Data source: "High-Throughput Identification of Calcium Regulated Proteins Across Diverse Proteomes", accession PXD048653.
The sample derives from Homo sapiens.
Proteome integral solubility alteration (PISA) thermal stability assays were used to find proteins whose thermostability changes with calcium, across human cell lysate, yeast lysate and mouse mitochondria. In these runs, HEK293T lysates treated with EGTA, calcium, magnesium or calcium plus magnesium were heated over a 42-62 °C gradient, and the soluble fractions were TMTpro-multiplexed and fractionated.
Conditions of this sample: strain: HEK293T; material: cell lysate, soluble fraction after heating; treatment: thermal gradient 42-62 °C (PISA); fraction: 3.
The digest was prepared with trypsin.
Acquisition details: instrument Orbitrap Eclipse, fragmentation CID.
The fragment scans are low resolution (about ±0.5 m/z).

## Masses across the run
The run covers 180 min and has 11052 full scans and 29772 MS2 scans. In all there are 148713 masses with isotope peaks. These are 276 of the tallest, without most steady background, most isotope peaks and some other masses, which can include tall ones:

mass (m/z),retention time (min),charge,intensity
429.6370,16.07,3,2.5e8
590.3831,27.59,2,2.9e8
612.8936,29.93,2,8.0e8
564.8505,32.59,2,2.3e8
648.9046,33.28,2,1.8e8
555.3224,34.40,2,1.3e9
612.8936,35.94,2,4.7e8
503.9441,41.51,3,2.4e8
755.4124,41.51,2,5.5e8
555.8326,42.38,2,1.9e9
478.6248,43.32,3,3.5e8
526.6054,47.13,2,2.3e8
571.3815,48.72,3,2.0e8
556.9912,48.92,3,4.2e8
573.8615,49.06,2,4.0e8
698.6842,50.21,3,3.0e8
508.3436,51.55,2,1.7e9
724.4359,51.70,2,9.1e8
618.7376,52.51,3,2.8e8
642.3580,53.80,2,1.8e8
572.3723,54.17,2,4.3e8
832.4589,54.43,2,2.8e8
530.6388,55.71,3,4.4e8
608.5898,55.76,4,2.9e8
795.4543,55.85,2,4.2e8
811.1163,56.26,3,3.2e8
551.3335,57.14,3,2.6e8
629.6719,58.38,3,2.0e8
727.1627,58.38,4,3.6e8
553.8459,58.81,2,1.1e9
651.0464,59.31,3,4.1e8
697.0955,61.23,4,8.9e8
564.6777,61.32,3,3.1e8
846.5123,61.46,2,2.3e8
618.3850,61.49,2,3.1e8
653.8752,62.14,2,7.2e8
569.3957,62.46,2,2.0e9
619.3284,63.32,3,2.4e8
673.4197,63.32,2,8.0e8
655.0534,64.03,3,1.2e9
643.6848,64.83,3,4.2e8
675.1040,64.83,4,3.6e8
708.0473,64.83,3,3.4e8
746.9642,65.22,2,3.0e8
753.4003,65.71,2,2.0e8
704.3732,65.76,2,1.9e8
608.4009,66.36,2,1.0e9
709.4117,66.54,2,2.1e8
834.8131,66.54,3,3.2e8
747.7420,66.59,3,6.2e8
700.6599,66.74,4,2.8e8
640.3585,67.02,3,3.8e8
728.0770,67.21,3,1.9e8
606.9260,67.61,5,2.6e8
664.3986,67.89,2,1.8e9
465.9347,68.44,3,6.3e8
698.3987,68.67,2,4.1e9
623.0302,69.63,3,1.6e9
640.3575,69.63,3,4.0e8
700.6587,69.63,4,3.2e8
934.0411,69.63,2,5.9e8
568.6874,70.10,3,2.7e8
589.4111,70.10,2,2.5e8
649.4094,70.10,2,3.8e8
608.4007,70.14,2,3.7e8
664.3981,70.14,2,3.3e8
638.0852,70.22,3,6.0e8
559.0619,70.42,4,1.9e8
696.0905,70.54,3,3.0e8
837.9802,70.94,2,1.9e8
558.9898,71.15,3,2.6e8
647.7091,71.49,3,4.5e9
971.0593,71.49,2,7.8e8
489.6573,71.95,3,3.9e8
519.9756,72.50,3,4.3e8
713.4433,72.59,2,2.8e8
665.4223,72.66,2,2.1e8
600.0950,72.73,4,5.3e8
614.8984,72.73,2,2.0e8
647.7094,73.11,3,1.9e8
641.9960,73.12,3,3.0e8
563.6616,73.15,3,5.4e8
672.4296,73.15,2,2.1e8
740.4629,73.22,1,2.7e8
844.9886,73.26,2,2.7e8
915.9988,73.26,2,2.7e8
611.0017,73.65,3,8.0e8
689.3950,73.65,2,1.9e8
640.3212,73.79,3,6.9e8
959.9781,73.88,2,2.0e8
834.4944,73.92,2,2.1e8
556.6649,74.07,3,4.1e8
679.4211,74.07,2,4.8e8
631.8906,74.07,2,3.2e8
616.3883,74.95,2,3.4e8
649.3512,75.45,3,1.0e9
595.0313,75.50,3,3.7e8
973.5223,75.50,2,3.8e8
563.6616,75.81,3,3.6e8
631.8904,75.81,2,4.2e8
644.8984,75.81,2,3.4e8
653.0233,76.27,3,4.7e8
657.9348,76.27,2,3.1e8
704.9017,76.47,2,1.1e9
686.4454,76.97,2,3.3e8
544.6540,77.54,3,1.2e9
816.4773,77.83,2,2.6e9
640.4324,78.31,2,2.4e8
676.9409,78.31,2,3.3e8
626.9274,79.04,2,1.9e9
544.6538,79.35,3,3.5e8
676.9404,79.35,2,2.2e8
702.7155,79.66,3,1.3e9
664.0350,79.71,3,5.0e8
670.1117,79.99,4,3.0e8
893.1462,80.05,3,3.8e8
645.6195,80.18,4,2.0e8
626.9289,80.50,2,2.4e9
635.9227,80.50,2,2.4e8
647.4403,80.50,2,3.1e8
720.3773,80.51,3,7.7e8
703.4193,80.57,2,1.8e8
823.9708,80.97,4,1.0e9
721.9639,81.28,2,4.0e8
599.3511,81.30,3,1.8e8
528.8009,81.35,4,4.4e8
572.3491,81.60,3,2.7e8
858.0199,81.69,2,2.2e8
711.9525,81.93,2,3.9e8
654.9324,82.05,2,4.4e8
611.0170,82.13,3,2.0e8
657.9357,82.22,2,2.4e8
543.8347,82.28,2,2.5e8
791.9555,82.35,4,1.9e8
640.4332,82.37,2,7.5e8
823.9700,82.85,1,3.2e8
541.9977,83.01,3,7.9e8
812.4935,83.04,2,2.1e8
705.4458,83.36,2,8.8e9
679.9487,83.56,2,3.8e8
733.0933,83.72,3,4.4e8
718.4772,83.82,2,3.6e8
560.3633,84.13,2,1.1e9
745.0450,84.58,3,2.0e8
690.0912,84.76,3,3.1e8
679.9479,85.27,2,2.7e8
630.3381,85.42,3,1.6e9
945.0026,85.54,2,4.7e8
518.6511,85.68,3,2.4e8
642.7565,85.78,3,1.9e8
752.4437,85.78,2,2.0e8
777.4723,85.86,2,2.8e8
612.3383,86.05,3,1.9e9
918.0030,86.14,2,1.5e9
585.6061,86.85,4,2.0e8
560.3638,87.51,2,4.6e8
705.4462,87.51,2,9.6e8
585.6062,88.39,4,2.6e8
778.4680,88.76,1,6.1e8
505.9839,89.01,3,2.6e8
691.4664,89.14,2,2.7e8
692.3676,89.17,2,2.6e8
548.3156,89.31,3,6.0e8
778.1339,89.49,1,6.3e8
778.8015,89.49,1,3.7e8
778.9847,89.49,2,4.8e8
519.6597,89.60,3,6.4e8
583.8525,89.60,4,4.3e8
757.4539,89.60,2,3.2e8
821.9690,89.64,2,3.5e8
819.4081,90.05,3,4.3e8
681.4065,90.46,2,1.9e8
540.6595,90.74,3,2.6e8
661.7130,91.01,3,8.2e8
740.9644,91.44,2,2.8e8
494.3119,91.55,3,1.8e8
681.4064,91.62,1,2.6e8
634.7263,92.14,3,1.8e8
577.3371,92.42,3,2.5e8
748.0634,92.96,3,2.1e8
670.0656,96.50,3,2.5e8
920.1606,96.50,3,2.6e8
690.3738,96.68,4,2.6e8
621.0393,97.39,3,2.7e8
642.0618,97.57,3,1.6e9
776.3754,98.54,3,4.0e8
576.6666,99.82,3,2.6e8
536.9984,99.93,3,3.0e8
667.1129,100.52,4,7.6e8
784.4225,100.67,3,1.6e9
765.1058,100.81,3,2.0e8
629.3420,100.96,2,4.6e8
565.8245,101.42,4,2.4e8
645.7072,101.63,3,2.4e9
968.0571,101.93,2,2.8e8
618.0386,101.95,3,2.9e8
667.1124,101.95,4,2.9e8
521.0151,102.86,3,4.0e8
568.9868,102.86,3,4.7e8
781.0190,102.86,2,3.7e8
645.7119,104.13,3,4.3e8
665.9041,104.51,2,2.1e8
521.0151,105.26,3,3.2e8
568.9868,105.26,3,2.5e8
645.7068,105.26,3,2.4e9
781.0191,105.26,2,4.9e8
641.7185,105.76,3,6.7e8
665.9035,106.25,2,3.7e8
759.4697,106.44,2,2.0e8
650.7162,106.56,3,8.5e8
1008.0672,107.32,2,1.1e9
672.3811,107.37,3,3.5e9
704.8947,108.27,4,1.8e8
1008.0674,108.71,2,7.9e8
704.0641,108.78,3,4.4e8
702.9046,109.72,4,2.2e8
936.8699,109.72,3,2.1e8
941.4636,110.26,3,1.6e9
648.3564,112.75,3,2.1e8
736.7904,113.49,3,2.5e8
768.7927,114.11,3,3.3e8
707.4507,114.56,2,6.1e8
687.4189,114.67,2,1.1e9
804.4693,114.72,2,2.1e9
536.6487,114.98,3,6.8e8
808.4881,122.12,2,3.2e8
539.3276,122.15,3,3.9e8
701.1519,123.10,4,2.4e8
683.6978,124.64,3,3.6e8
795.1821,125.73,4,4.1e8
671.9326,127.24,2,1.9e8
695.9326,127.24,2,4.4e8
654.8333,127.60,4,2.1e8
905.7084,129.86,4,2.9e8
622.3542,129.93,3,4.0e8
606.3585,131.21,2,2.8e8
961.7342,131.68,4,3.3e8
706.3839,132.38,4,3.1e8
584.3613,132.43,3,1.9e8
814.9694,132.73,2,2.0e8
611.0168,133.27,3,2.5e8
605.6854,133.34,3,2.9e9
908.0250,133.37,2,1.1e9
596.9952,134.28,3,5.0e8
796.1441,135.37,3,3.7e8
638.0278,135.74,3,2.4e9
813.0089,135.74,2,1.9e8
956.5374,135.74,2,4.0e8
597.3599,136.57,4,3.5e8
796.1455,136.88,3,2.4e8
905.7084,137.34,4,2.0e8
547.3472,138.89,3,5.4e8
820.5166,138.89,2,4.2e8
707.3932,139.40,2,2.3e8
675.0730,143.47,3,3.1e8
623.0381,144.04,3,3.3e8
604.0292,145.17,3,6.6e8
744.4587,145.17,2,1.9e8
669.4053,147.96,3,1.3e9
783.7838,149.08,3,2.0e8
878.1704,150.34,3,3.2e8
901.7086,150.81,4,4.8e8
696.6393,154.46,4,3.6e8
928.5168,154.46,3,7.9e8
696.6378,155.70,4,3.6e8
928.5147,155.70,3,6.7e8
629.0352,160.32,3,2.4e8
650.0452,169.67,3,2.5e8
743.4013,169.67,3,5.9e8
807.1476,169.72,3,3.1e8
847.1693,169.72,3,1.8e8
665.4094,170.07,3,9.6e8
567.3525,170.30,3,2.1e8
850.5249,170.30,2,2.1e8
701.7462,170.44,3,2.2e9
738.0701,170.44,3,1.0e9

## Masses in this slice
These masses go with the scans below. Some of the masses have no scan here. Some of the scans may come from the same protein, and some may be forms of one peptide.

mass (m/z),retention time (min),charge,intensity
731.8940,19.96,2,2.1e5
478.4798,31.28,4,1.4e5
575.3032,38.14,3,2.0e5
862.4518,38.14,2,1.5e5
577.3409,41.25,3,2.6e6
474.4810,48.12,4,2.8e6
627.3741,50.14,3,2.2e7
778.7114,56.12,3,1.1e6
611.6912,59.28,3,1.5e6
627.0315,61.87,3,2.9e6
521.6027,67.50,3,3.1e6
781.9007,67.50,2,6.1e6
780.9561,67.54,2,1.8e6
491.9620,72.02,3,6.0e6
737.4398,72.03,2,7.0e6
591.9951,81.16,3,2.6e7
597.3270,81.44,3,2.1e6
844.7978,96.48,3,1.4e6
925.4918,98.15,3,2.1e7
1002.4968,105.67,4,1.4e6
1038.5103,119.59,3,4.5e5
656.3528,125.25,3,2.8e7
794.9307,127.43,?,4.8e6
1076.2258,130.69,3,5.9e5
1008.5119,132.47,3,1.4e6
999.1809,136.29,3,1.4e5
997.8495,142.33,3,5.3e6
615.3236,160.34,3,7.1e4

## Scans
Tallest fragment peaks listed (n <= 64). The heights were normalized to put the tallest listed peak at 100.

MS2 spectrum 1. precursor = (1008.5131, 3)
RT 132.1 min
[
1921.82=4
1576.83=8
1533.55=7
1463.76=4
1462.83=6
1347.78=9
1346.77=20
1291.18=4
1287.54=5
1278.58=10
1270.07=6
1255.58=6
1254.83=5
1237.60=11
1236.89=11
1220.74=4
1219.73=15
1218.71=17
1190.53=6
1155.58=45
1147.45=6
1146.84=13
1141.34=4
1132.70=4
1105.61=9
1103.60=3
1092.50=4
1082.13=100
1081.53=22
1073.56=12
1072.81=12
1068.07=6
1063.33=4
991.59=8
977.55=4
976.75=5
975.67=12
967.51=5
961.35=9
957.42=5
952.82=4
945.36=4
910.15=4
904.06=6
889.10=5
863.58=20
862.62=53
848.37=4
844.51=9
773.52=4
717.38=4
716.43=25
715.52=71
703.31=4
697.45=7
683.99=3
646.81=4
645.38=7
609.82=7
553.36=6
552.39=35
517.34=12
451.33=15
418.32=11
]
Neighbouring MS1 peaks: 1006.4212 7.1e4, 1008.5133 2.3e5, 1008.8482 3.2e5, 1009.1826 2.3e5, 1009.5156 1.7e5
Peak assignments:
- 451.33: y1
- 552.39: y2
- 715.52: y3
- 862.62: y4
- 975.67: y5
- 1103.60: y6
- 418.32: b1
- 517.34: b2
- 645.38: b3
- 773.52: b4
- 991.59: b5
- 1105.61: b6
- 1346.77: b8
- 961.35: b13²⁺
- 1081.53: b15²⁺
- 1236.89: b17²⁺
- 697.45: y3-H2O
- 844.51: y4-H2O
- 1072.81: b15-H2O²⁺
- 1218.71: y7 or b7
- 1278.58: b18-H2O²⁺ or b18-NH3²⁺
- 553.36: y2 13C
- 716.43: y3 13C
- 863.58: y4 13C
- 976.75: y5 13C
- 1347.78: b8 13C
Peptide: (tmtpro)-IVQQW(diox)NLQDNDDDQLFYTK(tmtpro) - good

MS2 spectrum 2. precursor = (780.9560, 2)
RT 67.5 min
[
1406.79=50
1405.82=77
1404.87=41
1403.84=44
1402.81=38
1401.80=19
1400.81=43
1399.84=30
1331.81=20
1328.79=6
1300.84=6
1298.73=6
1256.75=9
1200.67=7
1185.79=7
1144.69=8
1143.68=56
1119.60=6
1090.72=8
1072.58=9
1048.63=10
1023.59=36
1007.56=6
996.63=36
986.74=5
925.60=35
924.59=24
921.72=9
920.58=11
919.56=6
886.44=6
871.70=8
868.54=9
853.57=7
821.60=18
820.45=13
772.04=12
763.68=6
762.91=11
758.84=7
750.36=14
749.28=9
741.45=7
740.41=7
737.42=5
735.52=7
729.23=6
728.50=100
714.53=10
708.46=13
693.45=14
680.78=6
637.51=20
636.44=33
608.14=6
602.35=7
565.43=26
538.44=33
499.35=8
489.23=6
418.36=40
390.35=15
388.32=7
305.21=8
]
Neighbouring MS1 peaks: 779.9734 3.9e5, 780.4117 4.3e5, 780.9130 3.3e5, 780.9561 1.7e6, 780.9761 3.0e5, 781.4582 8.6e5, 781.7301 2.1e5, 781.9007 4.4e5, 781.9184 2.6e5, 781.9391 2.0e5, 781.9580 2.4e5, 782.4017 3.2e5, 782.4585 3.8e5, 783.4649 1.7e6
Peak assignments:
- 538.44: y2
- 637.51: y3
- 708.46: y4
- 868.54: y5
- 925.60: y6
- 996.63: y7
- 1143.68: y8
- 418.36: b1
- 565.43: b2
- 636.44: b3
- 693.45: b4
- 853.57: b5
- 924.59: b6
- 1023.59: b7
- 728.50: b8²⁺
- 390.35: a1
- 772.04: precursor-H2O²⁺
- 1144.69: y8 13C
Peptide: (tmtpro)-LFAGC(cam)AVK(tmtpro)S - firm

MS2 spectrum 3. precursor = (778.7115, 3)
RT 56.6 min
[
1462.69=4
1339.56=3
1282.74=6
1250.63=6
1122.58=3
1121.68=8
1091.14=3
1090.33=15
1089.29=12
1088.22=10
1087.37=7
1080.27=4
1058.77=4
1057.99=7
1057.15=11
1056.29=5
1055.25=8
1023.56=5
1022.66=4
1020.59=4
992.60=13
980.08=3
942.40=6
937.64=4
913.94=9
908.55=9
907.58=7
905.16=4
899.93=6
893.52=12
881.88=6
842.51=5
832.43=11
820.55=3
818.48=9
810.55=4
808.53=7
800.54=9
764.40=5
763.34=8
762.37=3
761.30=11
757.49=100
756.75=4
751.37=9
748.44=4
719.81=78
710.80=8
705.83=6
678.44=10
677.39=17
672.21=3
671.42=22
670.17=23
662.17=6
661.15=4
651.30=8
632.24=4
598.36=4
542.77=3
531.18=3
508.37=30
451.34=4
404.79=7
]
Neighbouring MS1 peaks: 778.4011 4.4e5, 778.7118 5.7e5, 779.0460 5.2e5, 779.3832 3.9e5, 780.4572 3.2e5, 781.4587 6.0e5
Peak assignments:
- 451.34: y1
- 508.37: y2
- 671.42: y3
- 808.53: y4
- 404.79: y4²⁺
- 937.64: y5
- 842.51: y11²⁺
- 899.93: y12²⁺
- 980.08: y13²⁺
- 651.30: b3
- 893.52: b5
- 992.60: b6
- 1121.68: b7
- 1250.63: b8
- 832.43: b11²⁺
- 913.94: b12²⁺
- 942.40: b13²⁺
- 598.36: y7-H2O²⁺
- 763.34: b4-NH3 or b10²⁺
- 1122.58: b7 13C
Peptide: (tmtpro)-AC(cam)DELVEEM(ox)EHYGK(tmtpro) - firm

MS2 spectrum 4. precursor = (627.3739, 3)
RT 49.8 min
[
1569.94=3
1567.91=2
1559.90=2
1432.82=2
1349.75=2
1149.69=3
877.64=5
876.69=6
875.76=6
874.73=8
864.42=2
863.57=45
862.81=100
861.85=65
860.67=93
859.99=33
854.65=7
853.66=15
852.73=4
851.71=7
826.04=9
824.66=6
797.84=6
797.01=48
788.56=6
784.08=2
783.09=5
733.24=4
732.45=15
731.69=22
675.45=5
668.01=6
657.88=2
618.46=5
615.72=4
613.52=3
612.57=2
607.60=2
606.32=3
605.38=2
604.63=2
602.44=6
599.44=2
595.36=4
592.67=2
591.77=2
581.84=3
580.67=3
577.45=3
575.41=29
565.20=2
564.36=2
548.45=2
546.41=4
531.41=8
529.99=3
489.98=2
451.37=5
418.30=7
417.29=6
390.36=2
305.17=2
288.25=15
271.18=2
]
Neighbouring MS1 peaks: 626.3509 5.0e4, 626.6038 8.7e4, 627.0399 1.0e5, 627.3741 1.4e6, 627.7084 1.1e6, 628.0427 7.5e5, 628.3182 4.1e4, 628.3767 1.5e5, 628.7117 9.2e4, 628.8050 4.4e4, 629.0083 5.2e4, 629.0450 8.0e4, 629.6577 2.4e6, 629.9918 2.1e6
Peak assignments:
- 288.25: y2
- 417.29: y3
- 546.41: y4
- 1149.69: y7
- 575.41: y7²⁺
- 1349.75: y9
- 675.45: y9²⁺
- 418.30: b1
- 531.41: b2
- 602.44: b3
- 788.56: b5
- 668.01: b7²⁺
- 797.01: b9²⁺
- 853.66: b10²⁺
- 390.36: a1
- 731.69: b4 or y10²⁺
Peptide: (tmtpro)-LIAEGNK(tmtpro)EELR - firm

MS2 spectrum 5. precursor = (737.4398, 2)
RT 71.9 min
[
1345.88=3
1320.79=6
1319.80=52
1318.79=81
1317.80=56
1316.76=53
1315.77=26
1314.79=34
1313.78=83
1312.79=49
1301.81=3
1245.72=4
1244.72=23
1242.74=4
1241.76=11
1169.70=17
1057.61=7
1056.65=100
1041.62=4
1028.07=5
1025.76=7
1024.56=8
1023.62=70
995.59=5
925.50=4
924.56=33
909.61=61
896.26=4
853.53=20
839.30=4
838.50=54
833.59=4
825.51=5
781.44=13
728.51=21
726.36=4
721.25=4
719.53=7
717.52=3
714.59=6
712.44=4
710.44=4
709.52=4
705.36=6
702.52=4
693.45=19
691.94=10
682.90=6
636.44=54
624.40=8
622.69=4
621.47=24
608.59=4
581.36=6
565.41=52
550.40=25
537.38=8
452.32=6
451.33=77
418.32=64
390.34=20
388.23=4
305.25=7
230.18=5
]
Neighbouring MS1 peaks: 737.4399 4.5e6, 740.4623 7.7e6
Relative to scan 2, this peptide measures about 87.03 Da lighter. The peaks in common include that scan's b1, b2, b3, b4, b5, b6 and b7. Moved by the same mass: that scan's y2 to 451.33 (y1 here), y3 to 550.40 (y2 here), y4 to 621.47 (y3 here), y5 to 781.44 (y4 here), y6 to 838.50 (y5 here).
Peak assignments:
- 451.33: y1
- 550.40: y2
- 621.47: y3
- 781.44: y4
- 838.50: y5
- 909.61: y6
- 1056.65: y7
- 418.32: b1
- 565.41: b2
- 636.44: b3
- 693.45: b4
- 853.53: b5
- 924.56: b6
- 1023.62: b7
- 390.34: a1
- 537.38: a2
- 608.59: a3
- 825.51: a5
- 995.59: a7
- 728.51: precursor-H2O²⁺
- 452.32: y1 13C
- 925.50: b6 13C
- 1024.56: b7 13C
- 1057.61: y7 13C
Peptide: (tmtpro)-LFAGC(cam)AVK(tmtpro) - firm

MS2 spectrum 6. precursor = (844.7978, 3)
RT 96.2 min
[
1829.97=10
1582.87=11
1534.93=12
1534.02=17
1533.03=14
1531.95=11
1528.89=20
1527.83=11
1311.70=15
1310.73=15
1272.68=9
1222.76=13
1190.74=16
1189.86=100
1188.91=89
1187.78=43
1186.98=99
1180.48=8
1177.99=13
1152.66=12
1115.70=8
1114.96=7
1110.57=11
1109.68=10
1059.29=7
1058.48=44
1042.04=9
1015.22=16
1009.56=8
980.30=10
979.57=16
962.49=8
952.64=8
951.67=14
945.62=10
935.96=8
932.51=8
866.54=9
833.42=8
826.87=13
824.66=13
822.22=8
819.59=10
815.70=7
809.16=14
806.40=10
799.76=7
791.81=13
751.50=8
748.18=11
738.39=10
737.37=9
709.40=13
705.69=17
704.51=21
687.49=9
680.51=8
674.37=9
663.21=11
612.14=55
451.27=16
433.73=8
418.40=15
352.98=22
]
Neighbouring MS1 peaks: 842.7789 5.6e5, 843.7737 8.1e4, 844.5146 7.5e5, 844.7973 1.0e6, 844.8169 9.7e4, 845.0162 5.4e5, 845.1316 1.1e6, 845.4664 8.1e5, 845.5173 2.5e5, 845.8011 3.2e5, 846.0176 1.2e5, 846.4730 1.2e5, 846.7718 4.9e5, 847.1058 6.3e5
Peak assignments:
- 451.27: y1
- 704.51: y3
- 352.98: y3²⁺
- 833.42: y4
- 962.49: y5
- 1109.68: y6
- 1222.76: y7
- 612.14: y7²⁺
- 1582.87: y11
- 791.81: y11²⁺
- 935.96: y14²⁺
- 1058.48: y17²⁺
- 418.40: b1
- 1310.73: b11
- 687.49: y3-NH3
- 815.70: y4-H2O
- 945.62: y5-NH3
- 819.59: b6-H2O
- 932.51: b7-H2O
- 1009.56: a8
- 1311.70: b11 13C
Peptide: (tmtpro)-LSASSSISSADLFEEPRK(tmtpro) - firm

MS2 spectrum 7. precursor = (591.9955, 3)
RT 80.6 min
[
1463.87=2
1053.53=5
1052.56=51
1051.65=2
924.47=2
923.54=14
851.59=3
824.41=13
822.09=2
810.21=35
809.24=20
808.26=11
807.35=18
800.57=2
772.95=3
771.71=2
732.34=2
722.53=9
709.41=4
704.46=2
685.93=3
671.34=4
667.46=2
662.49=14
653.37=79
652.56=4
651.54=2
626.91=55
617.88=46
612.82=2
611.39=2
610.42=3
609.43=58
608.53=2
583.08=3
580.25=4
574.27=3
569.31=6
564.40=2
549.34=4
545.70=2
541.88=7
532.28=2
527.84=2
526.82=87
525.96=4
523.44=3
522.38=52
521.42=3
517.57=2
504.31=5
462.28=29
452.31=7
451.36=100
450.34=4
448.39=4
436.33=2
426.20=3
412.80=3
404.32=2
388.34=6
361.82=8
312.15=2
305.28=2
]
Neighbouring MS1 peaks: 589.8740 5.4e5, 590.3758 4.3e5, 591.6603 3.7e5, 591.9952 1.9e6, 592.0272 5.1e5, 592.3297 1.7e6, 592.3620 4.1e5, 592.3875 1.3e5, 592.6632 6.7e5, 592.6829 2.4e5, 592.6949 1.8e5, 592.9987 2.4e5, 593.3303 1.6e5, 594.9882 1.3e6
Peak assignments:
- 451.36: y1
- 522.38: y2
- 609.43: y3
- 722.53: y4
- 361.82: y4²⁺
- 851.59: y5
- 426.20: y5²⁺
- 436.33: b1
- 549.34: b2
- 709.41: b3
- 824.41: b4
- 923.54: b5
- 462.28: b5²⁺
- 1052.56: b6
- 526.82: b6²⁺
- 626.91: b8²⁺
- 662.49: b9²⁺
- 504.31: y2-H2O
- 617.88: b8-H2O²⁺
- 653.37: b9-H2O²⁺
- 521.42: a2
- 452.31: y1 13C
- 523.44: y2 13C
- 610.42: y3 13C
- 924.47: b5 13C
- 1053.53: b6 13C
Peptide: (tmtpro)-MIC(cam)DVEISAK(tmtpro) - firm

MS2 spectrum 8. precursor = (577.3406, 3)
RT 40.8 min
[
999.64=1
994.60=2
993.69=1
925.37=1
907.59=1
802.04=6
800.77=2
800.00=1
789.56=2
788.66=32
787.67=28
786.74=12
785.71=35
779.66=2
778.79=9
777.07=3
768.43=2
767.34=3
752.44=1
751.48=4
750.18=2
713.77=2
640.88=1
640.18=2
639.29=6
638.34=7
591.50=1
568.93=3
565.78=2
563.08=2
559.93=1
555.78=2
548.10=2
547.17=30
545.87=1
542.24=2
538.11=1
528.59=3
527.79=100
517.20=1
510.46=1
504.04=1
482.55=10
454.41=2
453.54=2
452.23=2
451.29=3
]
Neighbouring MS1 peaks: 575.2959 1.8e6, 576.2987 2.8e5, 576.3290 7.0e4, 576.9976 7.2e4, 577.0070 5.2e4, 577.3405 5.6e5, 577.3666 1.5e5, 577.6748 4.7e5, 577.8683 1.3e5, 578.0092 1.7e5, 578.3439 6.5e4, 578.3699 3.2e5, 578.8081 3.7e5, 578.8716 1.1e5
Peak assignments:
- 482.55: y6²⁺
- 547.17: y7²⁺
- 638.34: b3
- 767.34: b4
- 778.79: b9²⁺
- 787.67: y4-H2O
- 768.43: b4 13C
Peptide: (tmtpro)-FADEGTVVK(tmtpro)R - firm

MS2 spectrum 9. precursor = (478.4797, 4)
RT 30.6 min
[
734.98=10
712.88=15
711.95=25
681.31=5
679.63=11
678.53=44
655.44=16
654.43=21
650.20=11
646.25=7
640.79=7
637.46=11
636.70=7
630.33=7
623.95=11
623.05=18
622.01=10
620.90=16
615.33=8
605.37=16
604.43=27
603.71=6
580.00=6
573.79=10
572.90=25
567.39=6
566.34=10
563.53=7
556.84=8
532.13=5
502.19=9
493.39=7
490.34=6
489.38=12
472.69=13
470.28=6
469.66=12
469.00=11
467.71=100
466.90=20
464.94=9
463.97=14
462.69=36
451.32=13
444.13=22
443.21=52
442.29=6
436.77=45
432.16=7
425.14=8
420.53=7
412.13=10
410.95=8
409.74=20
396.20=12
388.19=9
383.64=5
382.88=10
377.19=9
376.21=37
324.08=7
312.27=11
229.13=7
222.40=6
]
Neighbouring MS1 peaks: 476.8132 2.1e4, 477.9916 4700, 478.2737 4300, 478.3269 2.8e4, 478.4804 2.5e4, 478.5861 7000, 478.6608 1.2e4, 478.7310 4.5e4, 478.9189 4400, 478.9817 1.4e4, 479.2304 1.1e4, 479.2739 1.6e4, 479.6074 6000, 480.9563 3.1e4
Peak assignments:
- 312.27: y2
- 443.21: y3
- 572.90: y9²⁺
- 654.43: y10²⁺
- 436.77: y10³⁺
- 711.95: y11²⁺
- 376.21: b1
- 489.38: b2
- 604.43: b3
- 650.20: b8²⁺
- 678.53: b9²⁺
- 734.98: b10²⁺
- 377.19: b1 13C
Peptide: (tmtpro)-ALDYC(cam)HSM(ox)GIMHR - good

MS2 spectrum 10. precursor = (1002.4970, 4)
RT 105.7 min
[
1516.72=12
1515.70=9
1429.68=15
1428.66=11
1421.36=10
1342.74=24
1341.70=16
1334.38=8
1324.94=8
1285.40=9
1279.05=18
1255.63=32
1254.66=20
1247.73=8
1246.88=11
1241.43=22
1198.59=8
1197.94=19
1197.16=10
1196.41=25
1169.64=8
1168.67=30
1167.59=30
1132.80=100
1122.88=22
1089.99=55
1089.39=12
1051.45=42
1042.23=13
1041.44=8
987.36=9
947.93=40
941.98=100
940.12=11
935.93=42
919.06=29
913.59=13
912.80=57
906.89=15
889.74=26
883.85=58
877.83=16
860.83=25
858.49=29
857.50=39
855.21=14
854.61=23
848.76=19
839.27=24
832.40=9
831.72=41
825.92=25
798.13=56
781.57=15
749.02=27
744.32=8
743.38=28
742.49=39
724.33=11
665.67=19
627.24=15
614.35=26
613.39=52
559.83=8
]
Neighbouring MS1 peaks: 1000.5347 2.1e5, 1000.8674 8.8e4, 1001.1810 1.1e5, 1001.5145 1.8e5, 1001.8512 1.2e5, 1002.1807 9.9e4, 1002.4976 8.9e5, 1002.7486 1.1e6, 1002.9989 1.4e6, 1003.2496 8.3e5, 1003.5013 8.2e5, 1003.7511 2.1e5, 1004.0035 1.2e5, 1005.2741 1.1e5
Peak assignments:
- 613.39: y5
- 742.49: y6
- 857.50: y7
- 1167.59: y9
- 1254.66: y10
- 1341.70: y11
- 1428.66: y12
- 1515.70: y13
- 781.57: b5²⁺
- 839.27: b6²⁺
- 940.12: b8²⁺
- 1041.44: b10²⁺
- 1196.41: b12²⁺
- 1246.88: b13²⁺
- 831.72: b13³⁺
- 889.74: b15³⁺
- 947.93: b17³⁺
- 1089.39: b20³⁺
- 1197.94: b23³⁺
- 724.33: b4²⁺ or y6-H2O
- 1122.88: b11²⁺ or y19²⁺
- 614.35: y5 13C
Peptide: (tmtpro)-K(tmtpro)K(tmtpro)YNDDSDDSYFTSSSSYFDEPVELR - firm

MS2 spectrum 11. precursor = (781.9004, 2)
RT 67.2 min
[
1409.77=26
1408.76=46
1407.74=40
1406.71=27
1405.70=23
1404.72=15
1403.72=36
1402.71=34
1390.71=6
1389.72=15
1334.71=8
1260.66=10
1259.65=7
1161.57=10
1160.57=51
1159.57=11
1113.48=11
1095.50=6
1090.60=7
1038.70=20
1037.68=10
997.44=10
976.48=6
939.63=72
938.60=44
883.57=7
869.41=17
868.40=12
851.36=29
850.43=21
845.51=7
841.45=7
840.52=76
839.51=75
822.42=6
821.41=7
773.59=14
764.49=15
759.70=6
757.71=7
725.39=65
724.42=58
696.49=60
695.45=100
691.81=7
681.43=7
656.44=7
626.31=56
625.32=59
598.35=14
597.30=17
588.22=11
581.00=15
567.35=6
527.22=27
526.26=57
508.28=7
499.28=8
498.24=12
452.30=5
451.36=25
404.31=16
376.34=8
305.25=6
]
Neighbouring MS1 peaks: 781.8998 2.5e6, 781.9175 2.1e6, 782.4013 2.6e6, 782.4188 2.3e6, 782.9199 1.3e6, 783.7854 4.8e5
Peak assignments:
- 588.22: y5
- 1159.57: y9
- 404.31: b1
- 567.35: b2
- 681.43: b3
- 1160.57: b7
- 1259.65: b8
- 376.34: a1
- 1161.57: b7 13C
Peptide: (tmtpro)-VYNYMNAVER - good

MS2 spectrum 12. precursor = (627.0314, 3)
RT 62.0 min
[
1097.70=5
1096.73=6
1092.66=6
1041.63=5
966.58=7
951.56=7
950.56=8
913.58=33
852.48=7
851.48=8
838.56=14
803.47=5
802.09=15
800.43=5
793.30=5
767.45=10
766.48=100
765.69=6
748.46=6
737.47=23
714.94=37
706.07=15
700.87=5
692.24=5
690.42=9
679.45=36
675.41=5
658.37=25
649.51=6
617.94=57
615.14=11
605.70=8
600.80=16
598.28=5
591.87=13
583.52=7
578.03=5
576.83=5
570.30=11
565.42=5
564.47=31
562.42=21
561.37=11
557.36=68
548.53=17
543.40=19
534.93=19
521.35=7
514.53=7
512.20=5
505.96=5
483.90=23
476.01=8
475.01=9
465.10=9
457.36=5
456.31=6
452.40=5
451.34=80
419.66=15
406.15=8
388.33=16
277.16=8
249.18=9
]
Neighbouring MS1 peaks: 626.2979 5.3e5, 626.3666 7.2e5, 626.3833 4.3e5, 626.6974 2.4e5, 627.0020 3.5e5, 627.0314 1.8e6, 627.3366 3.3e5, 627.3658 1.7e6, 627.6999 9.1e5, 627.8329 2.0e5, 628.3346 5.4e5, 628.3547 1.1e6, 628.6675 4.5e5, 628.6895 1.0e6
Peak assignments:
- 451.34: y1
- 564.47: y2
- 679.45: y3
- 766.48: y4
- 913.58: y5
- 1041.63: y6
- 521.35: y6²⁺
- 737.47: y7²⁺
- 802.09: y8²⁺
- 277.16: b2
- 406.15: b3
- 838.56: b4
- 419.66: b4²⁺
- 966.58: b5
- 483.90: b5²⁺
- 557.36: b6²⁺
- 600.80: b7²⁺
- 658.37: b8²⁺
- 714.94: b9²⁺
- 748.46: y4-H2O
- 475.01: b5-H2O²⁺
- 548.53: b6-H2O²⁺
- 591.87: b7-H2O²⁺
- 706.07: b9-H2O²⁺
- 249.18: a2
- 452.40: y1 13C
- 565.42: y2 13C
- 767.45: y4 13C
Peptide: YLEK(tmtpro)QFSDLK(tmtpro) - firm

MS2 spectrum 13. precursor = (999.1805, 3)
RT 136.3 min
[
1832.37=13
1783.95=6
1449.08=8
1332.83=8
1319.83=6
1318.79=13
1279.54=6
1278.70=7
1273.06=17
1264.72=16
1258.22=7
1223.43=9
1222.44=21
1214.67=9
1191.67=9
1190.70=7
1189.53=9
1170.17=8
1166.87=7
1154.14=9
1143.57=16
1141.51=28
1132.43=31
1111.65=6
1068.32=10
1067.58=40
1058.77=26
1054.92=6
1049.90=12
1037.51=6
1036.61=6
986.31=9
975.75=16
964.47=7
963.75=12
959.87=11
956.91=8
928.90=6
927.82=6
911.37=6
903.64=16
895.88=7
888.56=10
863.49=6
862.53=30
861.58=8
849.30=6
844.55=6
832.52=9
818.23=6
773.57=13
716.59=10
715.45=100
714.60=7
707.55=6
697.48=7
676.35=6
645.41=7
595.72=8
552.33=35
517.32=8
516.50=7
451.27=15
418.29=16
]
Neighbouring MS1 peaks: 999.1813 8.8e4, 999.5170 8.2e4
Against scan 1, the neutral mass is about 28.00 Da lighter. The peaks in common include that scan's b2, b3, b4, y1, y2, y3, y4 and y5. Shifted by that mass, divided by the ion's charge: scan 1's b5 to 963.75, b8 to 1318.79, b15²⁺ to 1067.58, b17²⁺ to 1222.44.
Peak assignments:
- 451.27: y1
- 552.33: y2
- 715.45: y3
- 862.53: y4
- 975.75: y5
- 903.64: y12²⁺
- 959.87: y13²⁺
- 418.29: b1
- 517.32: b2
- 645.41: b3
- 773.57: b4
- 963.75: b5
- 1318.79: b8
- 1067.58: b15²⁺
- 1141.51: b16²⁺
- 1222.44: b17²⁺
- 1273.06: b18²⁺
- 697.48: y3-H2O
- 844.55: y4-H2O
- 1058.77: b15-H2O²⁺
- 1132.43: b16-H2O²⁺
- 716.59: y3 13C
- 863.49: y4 13C
- 1319.83: b8 13C
Peptide: (tmtpro)-IVQQW(kyn)NLQDNDDDQLFYTK(tmtpro) - good

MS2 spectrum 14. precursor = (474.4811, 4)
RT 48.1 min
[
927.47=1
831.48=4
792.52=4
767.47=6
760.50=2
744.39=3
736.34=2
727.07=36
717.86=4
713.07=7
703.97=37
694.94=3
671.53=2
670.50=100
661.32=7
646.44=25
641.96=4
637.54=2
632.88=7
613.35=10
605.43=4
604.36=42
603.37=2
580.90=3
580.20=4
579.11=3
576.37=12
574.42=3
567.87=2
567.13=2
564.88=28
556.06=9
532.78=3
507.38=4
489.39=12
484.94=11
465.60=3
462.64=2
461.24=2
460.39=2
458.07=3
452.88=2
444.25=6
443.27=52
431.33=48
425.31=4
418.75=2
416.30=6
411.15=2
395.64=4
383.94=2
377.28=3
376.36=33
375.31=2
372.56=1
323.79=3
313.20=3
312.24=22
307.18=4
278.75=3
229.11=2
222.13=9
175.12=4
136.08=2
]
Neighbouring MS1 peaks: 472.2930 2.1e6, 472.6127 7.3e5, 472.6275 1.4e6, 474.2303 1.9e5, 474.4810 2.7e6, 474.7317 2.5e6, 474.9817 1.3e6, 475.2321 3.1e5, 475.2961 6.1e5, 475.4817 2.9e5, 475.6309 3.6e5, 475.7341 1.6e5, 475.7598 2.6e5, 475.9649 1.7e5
Against scan 9, the neutral mass is about 15.99 Da lighter. Recurring here: that scan's b1, b2, b3, y2 and y3. Moved by the same mass, divided by the ion's charge: scan 9's b8²⁺ to 641.96, b9²⁺ to 670.50, b10²⁺ to 727.07, y9²⁺ to 564.88, y10²⁺ to 646.44.
Peak assignments:
- 175.12: y1
- 312.24: y2
- 443.27: y3
- 222.13: y3²⁺
- 278.75: y4²⁺
- 613.35: y5
- 307.18: y5²⁺
- 744.39: y6
- 831.48: y7
- 416.30: y7²⁺
- 484.94: y8²⁺
- 564.88: y9²⁺
- 646.44: y10²⁺
- 431.33: y10³⁺
- 703.97: y11²⁺
- 376.36: b1
- 489.39: b2
- 604.36: b3
- 767.47: b4
- 927.47: b5
- 532.78: b6²⁺
- 641.96: b8²⁺
- 670.50: b9²⁺
- 727.07: b10²⁺
- 792.52: b11²⁺
- 556.06: y9-H2O²⁺
- 632.88: b8-H2O²⁺
- 576.37: a3 or b7²⁺
- 136.08: immonium Y
- 377.28: b1 13C
- 444.25: y3 13C
- 605.43: b3 13C
Peptide: (tmtpro)-ALDYC(cam)HSMGIMHR - firm

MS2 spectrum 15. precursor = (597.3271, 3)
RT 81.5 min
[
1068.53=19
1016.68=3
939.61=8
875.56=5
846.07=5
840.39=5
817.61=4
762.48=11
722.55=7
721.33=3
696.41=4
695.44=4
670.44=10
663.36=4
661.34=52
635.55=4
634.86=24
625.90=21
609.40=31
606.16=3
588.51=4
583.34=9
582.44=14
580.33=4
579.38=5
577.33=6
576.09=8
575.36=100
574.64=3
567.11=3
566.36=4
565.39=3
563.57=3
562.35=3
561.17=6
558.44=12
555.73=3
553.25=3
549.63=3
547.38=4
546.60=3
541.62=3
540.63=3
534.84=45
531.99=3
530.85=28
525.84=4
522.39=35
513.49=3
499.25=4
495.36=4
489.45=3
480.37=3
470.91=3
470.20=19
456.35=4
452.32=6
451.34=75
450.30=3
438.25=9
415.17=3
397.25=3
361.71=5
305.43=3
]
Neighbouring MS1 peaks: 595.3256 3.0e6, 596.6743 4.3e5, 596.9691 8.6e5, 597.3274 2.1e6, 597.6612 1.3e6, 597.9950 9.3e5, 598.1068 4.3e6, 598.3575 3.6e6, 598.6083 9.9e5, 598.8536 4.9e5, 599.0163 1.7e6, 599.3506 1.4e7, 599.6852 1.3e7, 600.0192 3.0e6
Against scan 7, the neutral mass is about 15.99 Da heavier. Recurring here: scan 7's y1, y2, y3 and y4. Shifted by that mass, divided by the ion's charge: scan 7's b2 to 565.39, b4 to 840.39, b5 to 939.61, b5²⁺ to 470.20, b6 to 1068.53.
Peak assignments:
- 451.34: y1
- 522.39: y2
- 609.40: y3
- 722.55: y4
- 565.39: b2
- 840.39: b4
- 939.61: b5
- 470.20: b5²⁺
- 1068.53: b6
- 534.84: b6²⁺
- 634.86: b8²⁺
- 547.38: b2-H2O
- 582.44: b7-H2O²⁺
- 625.90: b8-H2O²⁺
Peptide: (tmtpro)-M(ox)IC(cam)DVEISAK(tmtpro) - firm

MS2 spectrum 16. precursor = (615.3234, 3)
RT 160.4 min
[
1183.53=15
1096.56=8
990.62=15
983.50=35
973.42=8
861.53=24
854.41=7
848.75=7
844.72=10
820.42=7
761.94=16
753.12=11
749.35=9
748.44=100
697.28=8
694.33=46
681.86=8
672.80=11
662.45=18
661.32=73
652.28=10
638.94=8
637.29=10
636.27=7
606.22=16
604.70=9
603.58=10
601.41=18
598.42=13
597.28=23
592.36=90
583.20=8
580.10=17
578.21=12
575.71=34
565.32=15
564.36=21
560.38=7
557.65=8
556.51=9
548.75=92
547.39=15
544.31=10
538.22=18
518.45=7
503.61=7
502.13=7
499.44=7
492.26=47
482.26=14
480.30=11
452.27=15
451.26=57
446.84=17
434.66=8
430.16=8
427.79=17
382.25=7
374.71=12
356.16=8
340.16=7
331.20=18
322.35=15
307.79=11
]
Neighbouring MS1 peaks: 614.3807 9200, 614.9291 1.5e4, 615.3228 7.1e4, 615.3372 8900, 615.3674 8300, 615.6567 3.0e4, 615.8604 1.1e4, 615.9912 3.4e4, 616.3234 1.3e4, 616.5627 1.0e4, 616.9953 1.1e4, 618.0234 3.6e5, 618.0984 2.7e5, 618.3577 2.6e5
Peak assignments:
- 322.35: y2
- 451.26: y3
- 564.36: y4
- 661.32: y5
- 331.20: y5²⁺
- 748.44: y6
- 374.71: y6²⁺
- 861.53: y7
- 990.62: y8
- 575.71: y9²⁺
- 547.39: b2
- 694.33: b3
- 854.41: b4
- 983.50: b5
- 492.26: b5²⁺
- 1096.56: b6
- 548.75: b6²⁺
- 1183.53: b7
- 592.36: b7²⁺
- 761.94: b10²⁺
- 753.12: b10-H2O²⁺
- 452.27: y3 13C
- 662.45: y5 13C
- 749.35: y6 13C
Peptide: (tmtpro)-ELFC(cam)ELSPLEFR - firm

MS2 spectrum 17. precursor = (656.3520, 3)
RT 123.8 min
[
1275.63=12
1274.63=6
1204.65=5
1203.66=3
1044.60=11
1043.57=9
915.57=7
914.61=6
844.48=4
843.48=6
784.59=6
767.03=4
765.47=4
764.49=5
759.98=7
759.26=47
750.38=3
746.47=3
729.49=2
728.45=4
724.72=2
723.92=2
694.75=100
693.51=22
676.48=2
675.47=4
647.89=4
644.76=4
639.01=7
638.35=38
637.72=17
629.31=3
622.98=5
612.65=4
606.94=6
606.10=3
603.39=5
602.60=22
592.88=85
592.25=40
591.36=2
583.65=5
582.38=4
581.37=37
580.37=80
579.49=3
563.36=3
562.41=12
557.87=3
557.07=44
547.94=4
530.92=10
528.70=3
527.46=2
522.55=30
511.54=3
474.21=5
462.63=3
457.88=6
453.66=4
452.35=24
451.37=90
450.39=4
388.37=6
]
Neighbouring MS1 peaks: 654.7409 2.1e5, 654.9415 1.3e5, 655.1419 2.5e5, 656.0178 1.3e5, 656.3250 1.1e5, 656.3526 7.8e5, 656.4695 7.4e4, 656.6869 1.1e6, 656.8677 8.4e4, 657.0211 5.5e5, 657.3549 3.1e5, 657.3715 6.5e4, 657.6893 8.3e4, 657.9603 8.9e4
Peak assignments:
- 451.37: y1
- 580.37: y2
- 693.51: y3
- 764.49: y4
- 527.46: y6²⁺
- 728.45: b3
- 843.48: b4
- 914.61: b5
- 457.88: b5²⁺
- 1043.57: b6
- 522.55: b6²⁺
- 1203.66: b7
- 602.60: b7²⁺
- 1274.63: b8
- 637.72: b8²⁺
- 694.75: b9²⁺
- 759.26: b10²⁺
- 562.41: y2-H2O
- 675.47: y3-H2O
- 746.47: y4-H2O
- 452.35: y1 13C
- 729.49: b3 13C
Peptide: (tmtpro)-YIFDAEC(cam)ALEK(tmtpro) - firm

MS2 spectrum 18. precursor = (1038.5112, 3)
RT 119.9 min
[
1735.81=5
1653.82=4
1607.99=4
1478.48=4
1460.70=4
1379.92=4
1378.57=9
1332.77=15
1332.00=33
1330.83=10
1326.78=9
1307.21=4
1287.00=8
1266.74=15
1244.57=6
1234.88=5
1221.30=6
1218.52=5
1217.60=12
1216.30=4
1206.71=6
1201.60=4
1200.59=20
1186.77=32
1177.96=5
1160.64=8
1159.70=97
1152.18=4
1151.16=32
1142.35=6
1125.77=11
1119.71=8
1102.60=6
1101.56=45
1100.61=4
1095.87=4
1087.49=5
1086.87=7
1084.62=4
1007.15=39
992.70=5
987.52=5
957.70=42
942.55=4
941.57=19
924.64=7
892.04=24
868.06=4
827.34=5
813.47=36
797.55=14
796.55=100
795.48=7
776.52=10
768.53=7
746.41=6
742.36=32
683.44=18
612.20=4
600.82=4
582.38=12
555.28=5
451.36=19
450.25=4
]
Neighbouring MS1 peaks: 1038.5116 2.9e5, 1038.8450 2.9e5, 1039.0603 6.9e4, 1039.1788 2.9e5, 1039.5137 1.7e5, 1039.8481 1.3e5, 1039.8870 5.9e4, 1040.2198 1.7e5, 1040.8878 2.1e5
Peak assignments:
- 451.36: y1
- 582.38: y2
- 742.36: y3
- 813.47: y4
- 941.57: y5
- 1101.56: y6
- 1200.59: y7
- 600.82: y7²⁺
- 1460.70: y9
- 1735.81: y11
- 1159.70: y17²⁺
- 1216.30: y18²⁺
- 555.28: b2
- 683.44: b4
- 796.55: b5
- 1119.71: b8
- 1206.71: b9
- 1653.82: b13
- 892.04: b14²⁺
- 957.70: b15²⁺
- 1007.15: b16²⁺
- 1151.16: b18²⁺
- 1186.77: b19²⁺
- 1266.74: b20²⁺
- 1332.00: b21²⁺
- 795.48: y4-H2O
- 1084.62: y6-NH3
- 768.53: a5
- 797.55: b5 13C
- 942.55: y5 13C
- 1102.60: y6 13C
- 1201.60: y7 13C
Peptide: (tmtpro)-HLGAIPPESGDFQEMVC(cam)QAC(cam)MK(tmtpro) - firm

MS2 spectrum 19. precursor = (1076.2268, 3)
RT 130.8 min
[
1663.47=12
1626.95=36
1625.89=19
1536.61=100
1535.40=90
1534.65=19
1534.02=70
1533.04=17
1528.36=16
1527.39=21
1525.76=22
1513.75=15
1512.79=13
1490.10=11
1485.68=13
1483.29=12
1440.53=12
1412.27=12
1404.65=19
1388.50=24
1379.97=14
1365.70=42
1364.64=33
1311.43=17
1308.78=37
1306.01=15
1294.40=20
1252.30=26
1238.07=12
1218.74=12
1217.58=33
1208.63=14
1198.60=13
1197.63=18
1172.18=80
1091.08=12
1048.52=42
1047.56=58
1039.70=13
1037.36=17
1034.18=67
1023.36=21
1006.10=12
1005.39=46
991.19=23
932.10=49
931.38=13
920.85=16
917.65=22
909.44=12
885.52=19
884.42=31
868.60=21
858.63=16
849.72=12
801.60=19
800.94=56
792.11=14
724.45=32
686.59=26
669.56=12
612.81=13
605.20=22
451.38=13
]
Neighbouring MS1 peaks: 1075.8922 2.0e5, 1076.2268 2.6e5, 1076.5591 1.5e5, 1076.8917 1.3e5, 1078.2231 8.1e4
Peak assignments:
- 451.38: y1
- 724.45: y3
- 884.42: y4
- 1047.56: y5
- 1217.58: y7
- 1364.64: y8
- 1626.95: y10
- 1311.43: y16²⁺
- 1412.27: y18²⁺
- 1208.63: b6
- 686.59: b7²⁺
- 1485.68: b8
- 800.94: b9²⁺
- 858.63: b10²⁺
- 932.10: b11²⁺
- 1005.39: b12²⁺
- 1034.18: b13²⁺
- 1172.18: b15²⁺
- 1252.30: b16²⁺
- 1308.78: b17²⁺
- 1388.50: b18²⁺
- 792.11: b9-H2O²⁺
- 605.20: b3 or b6²⁺
- 885.52: y4 13C
- 1048.52: y5 13C
- 1218.74: y7 13C
Peptide: (tmtpro)-VNSGNK(tmtpro)YNDN(deam)FFGLYC(cam)IC(cam)K(tmtpro) - tentative / (tmtpro)-VN(deam)SGNK(tmtpro)YNDNFFGLYC(cam)IC(cam)K(tmtpro) - speculative / (tmtpro)-VNSGNK(tmtpro)YN(deam)DNFFGLYC(cam)IC(cam)K(tmtpro) - speculative / (tmtpro)-VNSGN(deam)K(tmtpro)YNDNFFGLYC(cam)IC(cam)K(tmtpro) - speculative

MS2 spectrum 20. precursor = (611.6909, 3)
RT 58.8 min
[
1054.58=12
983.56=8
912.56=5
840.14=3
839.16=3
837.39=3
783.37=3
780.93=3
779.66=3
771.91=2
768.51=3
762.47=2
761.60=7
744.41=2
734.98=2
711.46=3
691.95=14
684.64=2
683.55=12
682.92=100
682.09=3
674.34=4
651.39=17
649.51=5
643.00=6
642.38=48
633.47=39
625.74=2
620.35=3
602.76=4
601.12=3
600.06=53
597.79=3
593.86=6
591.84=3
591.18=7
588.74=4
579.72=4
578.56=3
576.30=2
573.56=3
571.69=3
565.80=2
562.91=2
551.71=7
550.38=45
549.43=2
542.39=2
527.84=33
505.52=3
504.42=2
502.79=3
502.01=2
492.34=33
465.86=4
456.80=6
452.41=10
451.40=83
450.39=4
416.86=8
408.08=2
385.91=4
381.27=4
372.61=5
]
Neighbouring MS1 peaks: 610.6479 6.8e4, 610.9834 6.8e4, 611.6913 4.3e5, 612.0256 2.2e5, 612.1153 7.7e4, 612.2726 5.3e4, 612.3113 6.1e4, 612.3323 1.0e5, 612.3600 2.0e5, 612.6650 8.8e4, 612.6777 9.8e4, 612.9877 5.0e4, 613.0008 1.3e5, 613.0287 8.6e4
Peak assignments:
- 451.40: y1
- 550.38: y2
- 651.39: y3
- 620.35: b3
- 912.56: b5
- 456.80: b5²⁺
- 983.56: b6
- 492.34: b6²⁺
- 1054.58: b7
- 527.84: b7²⁺
- 591.84: b8²⁺
- 642.38: b9²⁺
- 691.95: b10²⁺
- 682.92: b10-H2O²⁺
- 633.47: b9-H2O²⁺ or y3-H2O
- 452.41: y1 13C
Peptide: (tmtpro)-TITYEAAQTVK(tmtpro) - firm

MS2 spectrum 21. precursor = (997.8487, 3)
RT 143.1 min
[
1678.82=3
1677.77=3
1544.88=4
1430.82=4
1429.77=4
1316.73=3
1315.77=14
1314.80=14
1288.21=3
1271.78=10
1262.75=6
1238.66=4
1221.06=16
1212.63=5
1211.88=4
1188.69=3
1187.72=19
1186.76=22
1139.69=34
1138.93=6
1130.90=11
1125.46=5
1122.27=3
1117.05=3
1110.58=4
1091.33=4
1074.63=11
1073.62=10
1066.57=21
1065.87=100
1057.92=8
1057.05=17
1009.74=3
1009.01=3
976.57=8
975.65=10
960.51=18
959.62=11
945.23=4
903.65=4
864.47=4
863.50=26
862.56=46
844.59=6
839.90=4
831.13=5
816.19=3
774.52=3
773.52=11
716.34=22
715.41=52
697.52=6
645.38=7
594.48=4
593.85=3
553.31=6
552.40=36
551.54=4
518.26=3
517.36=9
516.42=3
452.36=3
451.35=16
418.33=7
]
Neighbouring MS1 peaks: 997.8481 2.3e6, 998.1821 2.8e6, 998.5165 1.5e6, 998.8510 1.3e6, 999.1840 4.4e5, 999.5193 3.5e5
Against scan 13, the neutral mass is about 4.00 Da lighter. Shared peaks include scan 13's b2, b3, b4, y1, y2, y4, y5 and y12²⁺. Shifted by that mass, divided by the ion's charge: scan 13's b5 to 959.62, b8 to 1314.80, b15²⁺ to 1065.87.
Peak assignments:
- 451.35: y1
- 552.40: y2
- 862.56: y4
- 975.65: y5
- 1677.77: y11
- 903.65: y12²⁺
- 418.33: b1
- 517.36: b2
- 645.38: b3
- 773.52: b4
- 959.62: b5
- 1073.62: b6
- 1186.76: b7
- 1314.80: b8
- 1429.77: b9
- 945.23: b13²⁺
- 1009.01: b14²⁺
- 1065.87: b15²⁺
- 1221.06: b17²⁺
- 697.52: y3-H2O
- 844.59: y4-H2O
- 715.41: y3 or b9²⁺
- 452.36: y1 13C
- 518.26: b2 13C
- 553.31: y2 13C
- 774.52: b4 13C
- 863.50: y4 13C
- 976.57: y5 13C
- 1187.72: b7 13C
- 1315.77: b8 13C
- 1430.82: b9 13C
- 1678.82: y11 13C
Peptide: (tmtpro)-IVQQWNLQDNDDDQLFYTK(tmtpro) - firm

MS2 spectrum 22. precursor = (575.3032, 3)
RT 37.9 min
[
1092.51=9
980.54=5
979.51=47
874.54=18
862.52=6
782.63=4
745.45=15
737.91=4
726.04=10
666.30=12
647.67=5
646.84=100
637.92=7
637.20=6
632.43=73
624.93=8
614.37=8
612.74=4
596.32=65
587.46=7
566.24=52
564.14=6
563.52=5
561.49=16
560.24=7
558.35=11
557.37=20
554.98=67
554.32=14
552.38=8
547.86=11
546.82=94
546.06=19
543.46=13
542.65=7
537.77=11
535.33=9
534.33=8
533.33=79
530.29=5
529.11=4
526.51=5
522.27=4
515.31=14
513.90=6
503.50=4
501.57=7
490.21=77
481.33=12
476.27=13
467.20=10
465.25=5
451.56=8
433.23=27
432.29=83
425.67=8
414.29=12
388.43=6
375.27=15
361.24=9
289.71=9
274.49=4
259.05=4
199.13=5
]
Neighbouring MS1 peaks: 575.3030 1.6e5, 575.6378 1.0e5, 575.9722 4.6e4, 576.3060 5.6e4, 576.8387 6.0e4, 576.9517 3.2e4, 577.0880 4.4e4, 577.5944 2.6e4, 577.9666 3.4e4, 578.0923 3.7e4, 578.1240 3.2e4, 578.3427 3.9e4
Peak assignments:
- 375.27: y3
- 432.29: y4
- 533.33: y5
- 632.43: y6
- 745.45: y7
- 874.54: y8
- 561.49: b2
- 361.24: b3²⁺
- 979.51: b5
- 490.21: b5²⁺
- 1092.51: b6
- 546.82: b6²⁺
- 596.32: b7²⁺
- 726.04: b10²⁺
- 414.29: y4-H2O
- 515.31: y5-H2O
- 614.37: y6-H2O
- 537.77: b6-H2O²⁺
- 587.46: b7-H2O²⁺
- 666.30: b9-H2O²⁺
- 534.33: y5 13C
- 980.54: b5 13C
Peptide: (tmtpro)-QQC(cam)EELVTGTVR - firm

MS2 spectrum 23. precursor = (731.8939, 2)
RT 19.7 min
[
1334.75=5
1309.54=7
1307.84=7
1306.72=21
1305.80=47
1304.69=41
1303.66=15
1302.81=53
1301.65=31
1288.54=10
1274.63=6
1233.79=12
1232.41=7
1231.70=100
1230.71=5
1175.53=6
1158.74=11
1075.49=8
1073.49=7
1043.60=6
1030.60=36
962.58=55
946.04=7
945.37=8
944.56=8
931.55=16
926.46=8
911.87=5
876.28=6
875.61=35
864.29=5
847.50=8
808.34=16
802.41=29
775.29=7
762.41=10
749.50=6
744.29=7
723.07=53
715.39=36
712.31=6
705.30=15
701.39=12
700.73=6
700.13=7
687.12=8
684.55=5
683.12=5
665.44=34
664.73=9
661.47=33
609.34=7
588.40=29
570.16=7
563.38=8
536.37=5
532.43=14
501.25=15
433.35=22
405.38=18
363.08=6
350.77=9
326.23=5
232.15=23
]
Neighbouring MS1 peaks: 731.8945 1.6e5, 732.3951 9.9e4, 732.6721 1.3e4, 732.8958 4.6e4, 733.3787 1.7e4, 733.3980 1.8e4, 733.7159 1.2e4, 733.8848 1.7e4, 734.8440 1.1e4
Peak assignments:
- 232.15: y2
- 501.25: y5
- 588.40: y6
- 701.39: y7
- 802.41: y8
- 931.55: y9
- 1030.60: y10
- 433.35: b1
- 532.43: b2
- 661.47: b3
- 762.41: b4
- 875.61: b5
- 962.58: b6
- 1231.70: b9
- 684.55: y7-NH3
- 944.56: b6-H2O
- 405.38: a1
- 723.07: precursor-H2O²⁺
Peptide: (tmtpro)-QVETISPGDGR - firm

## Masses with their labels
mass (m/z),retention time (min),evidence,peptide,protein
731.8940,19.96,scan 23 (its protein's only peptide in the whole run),(tmtpro)-QVETISPGDGR,FKBP1A (rests on one peptide)
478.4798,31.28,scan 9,(tmtpro)-ALDYC(cam)HSM(ox)GIMHR,CSNK2A1 (or a close relative)
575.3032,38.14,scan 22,(tmtpro)-QQC(cam)EELVTGTVR,SNX4
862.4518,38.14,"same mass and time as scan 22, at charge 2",(tmtpro)-QQC(cam)EELVTGTVR,SNX4
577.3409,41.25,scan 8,(tmtpro)-FADEGTVVK(tmtpro)R,UBR7
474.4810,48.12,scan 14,(tmtpro)-ALDYC(cam)HSMGIMHR,CSNK2A1 (or a close relative)
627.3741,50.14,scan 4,(tmtpro)-LIAEGNK(tmtpro)EELR,PGM2
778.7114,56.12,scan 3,(tmtpro)-AC(cam)DELVEEM(ox)EHYGK(tmtpro),PLOD2
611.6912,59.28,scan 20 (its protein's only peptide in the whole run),(tmtpro)-TITYEAAQTVK(tmtpro),EPB41 (rests on one peptide)
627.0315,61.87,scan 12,YLEK(tmtpro)QFSDLK(tmtpro),PGM2
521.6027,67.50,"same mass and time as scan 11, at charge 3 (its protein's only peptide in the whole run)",(tmtpro)-VYNYMNAVER,SPECC1L (rests on one peptide)
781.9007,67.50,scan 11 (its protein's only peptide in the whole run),(tmtpro)-VYNYMNAVER,SPECC1L (rests on one peptide)
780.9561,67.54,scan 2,(tmtpro)-LFAGC(cam)AVK(tmtpro)S,POLA1
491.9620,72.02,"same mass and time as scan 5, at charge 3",(tmtpro)-LFAGC(cam)AVK(tmtpro),POLA1
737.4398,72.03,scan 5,(tmtpro)-LFAGC(cam)AVK(tmtpro),POLA1
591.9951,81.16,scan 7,(tmtpro)-MIC(cam)DVEISAK(tmtpro),POLA1
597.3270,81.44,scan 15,(tmtpro)-M(ox)IC(cam)DVEISAK(tmtpro),POLA1
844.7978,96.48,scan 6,(tmtpro)-LSASSSISSADLFEEPRK(tmtpro),ARFGAP3
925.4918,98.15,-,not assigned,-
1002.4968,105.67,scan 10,(tmtpro)-K(tmtpro)K(tmtpro)YNDDSDDSYFTSSSSYFDEPVELR,ARFGAP3
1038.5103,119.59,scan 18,(tmtpro)-HLGAIPPESGDFQEMVC(cam)QAC(cam)MK(tmtpro),UBR7
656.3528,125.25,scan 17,(tmtpro)-YIFDAEC(cam)ALEK(tmtpro),POLA1
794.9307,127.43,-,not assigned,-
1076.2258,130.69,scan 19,(tmtpro)-VNSGNK(tmtpro)YNDN(deam)FFGLYC(cam)IC(cam)K(tmtpro) (uncertain),UBR7
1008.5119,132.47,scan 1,(tmtpro)-IVQQW(diox)NLQDNDDDQLFYTK(tmtpro),PLOD2
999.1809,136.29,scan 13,(tmtpro)-IVQQW(kyn)NLQDNDDDQLFYTK(tmtpro),PLOD2
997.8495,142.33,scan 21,(tmtpro)-IVQQWNLQDNDDDQLFYTK(tmtpro),PLOD2
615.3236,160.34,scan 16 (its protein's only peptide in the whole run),(tmtpro)-ELFC(cam)ELSPLEFR,PLEKHM1 (rests on one peptide)

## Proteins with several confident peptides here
- Scans 1, 3, 13 and 21: 2 peptides of Procollagen-lysine,2-oxoglutarate 5-dioxygenase 2 (PLOD2, O00469). These scans cover residues 179-197 and 575-588 of its 737 residues.
- Scans 2, 5, 7, 15 and 17: 4 peptides of DNA polymerase alpha catalytic subunit (POLA1, P09884). These scans cover residues 689-698, 1397-1407 and 1454-1462 of its 1462 residues.
- Scans 4 and 12: 2 peptides of Phosphopentomutase (PGM2, Q96G03). These scans cover residues 38-48 and 88-97 of its 612 residues.
- Scans 6 and 10: 2 peptides of ADP-ribosylation factor GTPase-activating protein 3 (ARFGAP3, Q9NP61). These scans cover residues 339-364 and 450-467 of its 516 residues.
- Scans 8, 18 and 19: 3 peptides of Putative E3 ubiquitin-protein ligase UBR7 (UBR7, Q8N806). These scans cover residues 120-138, 166-187 and 390-399 of its 425 residues.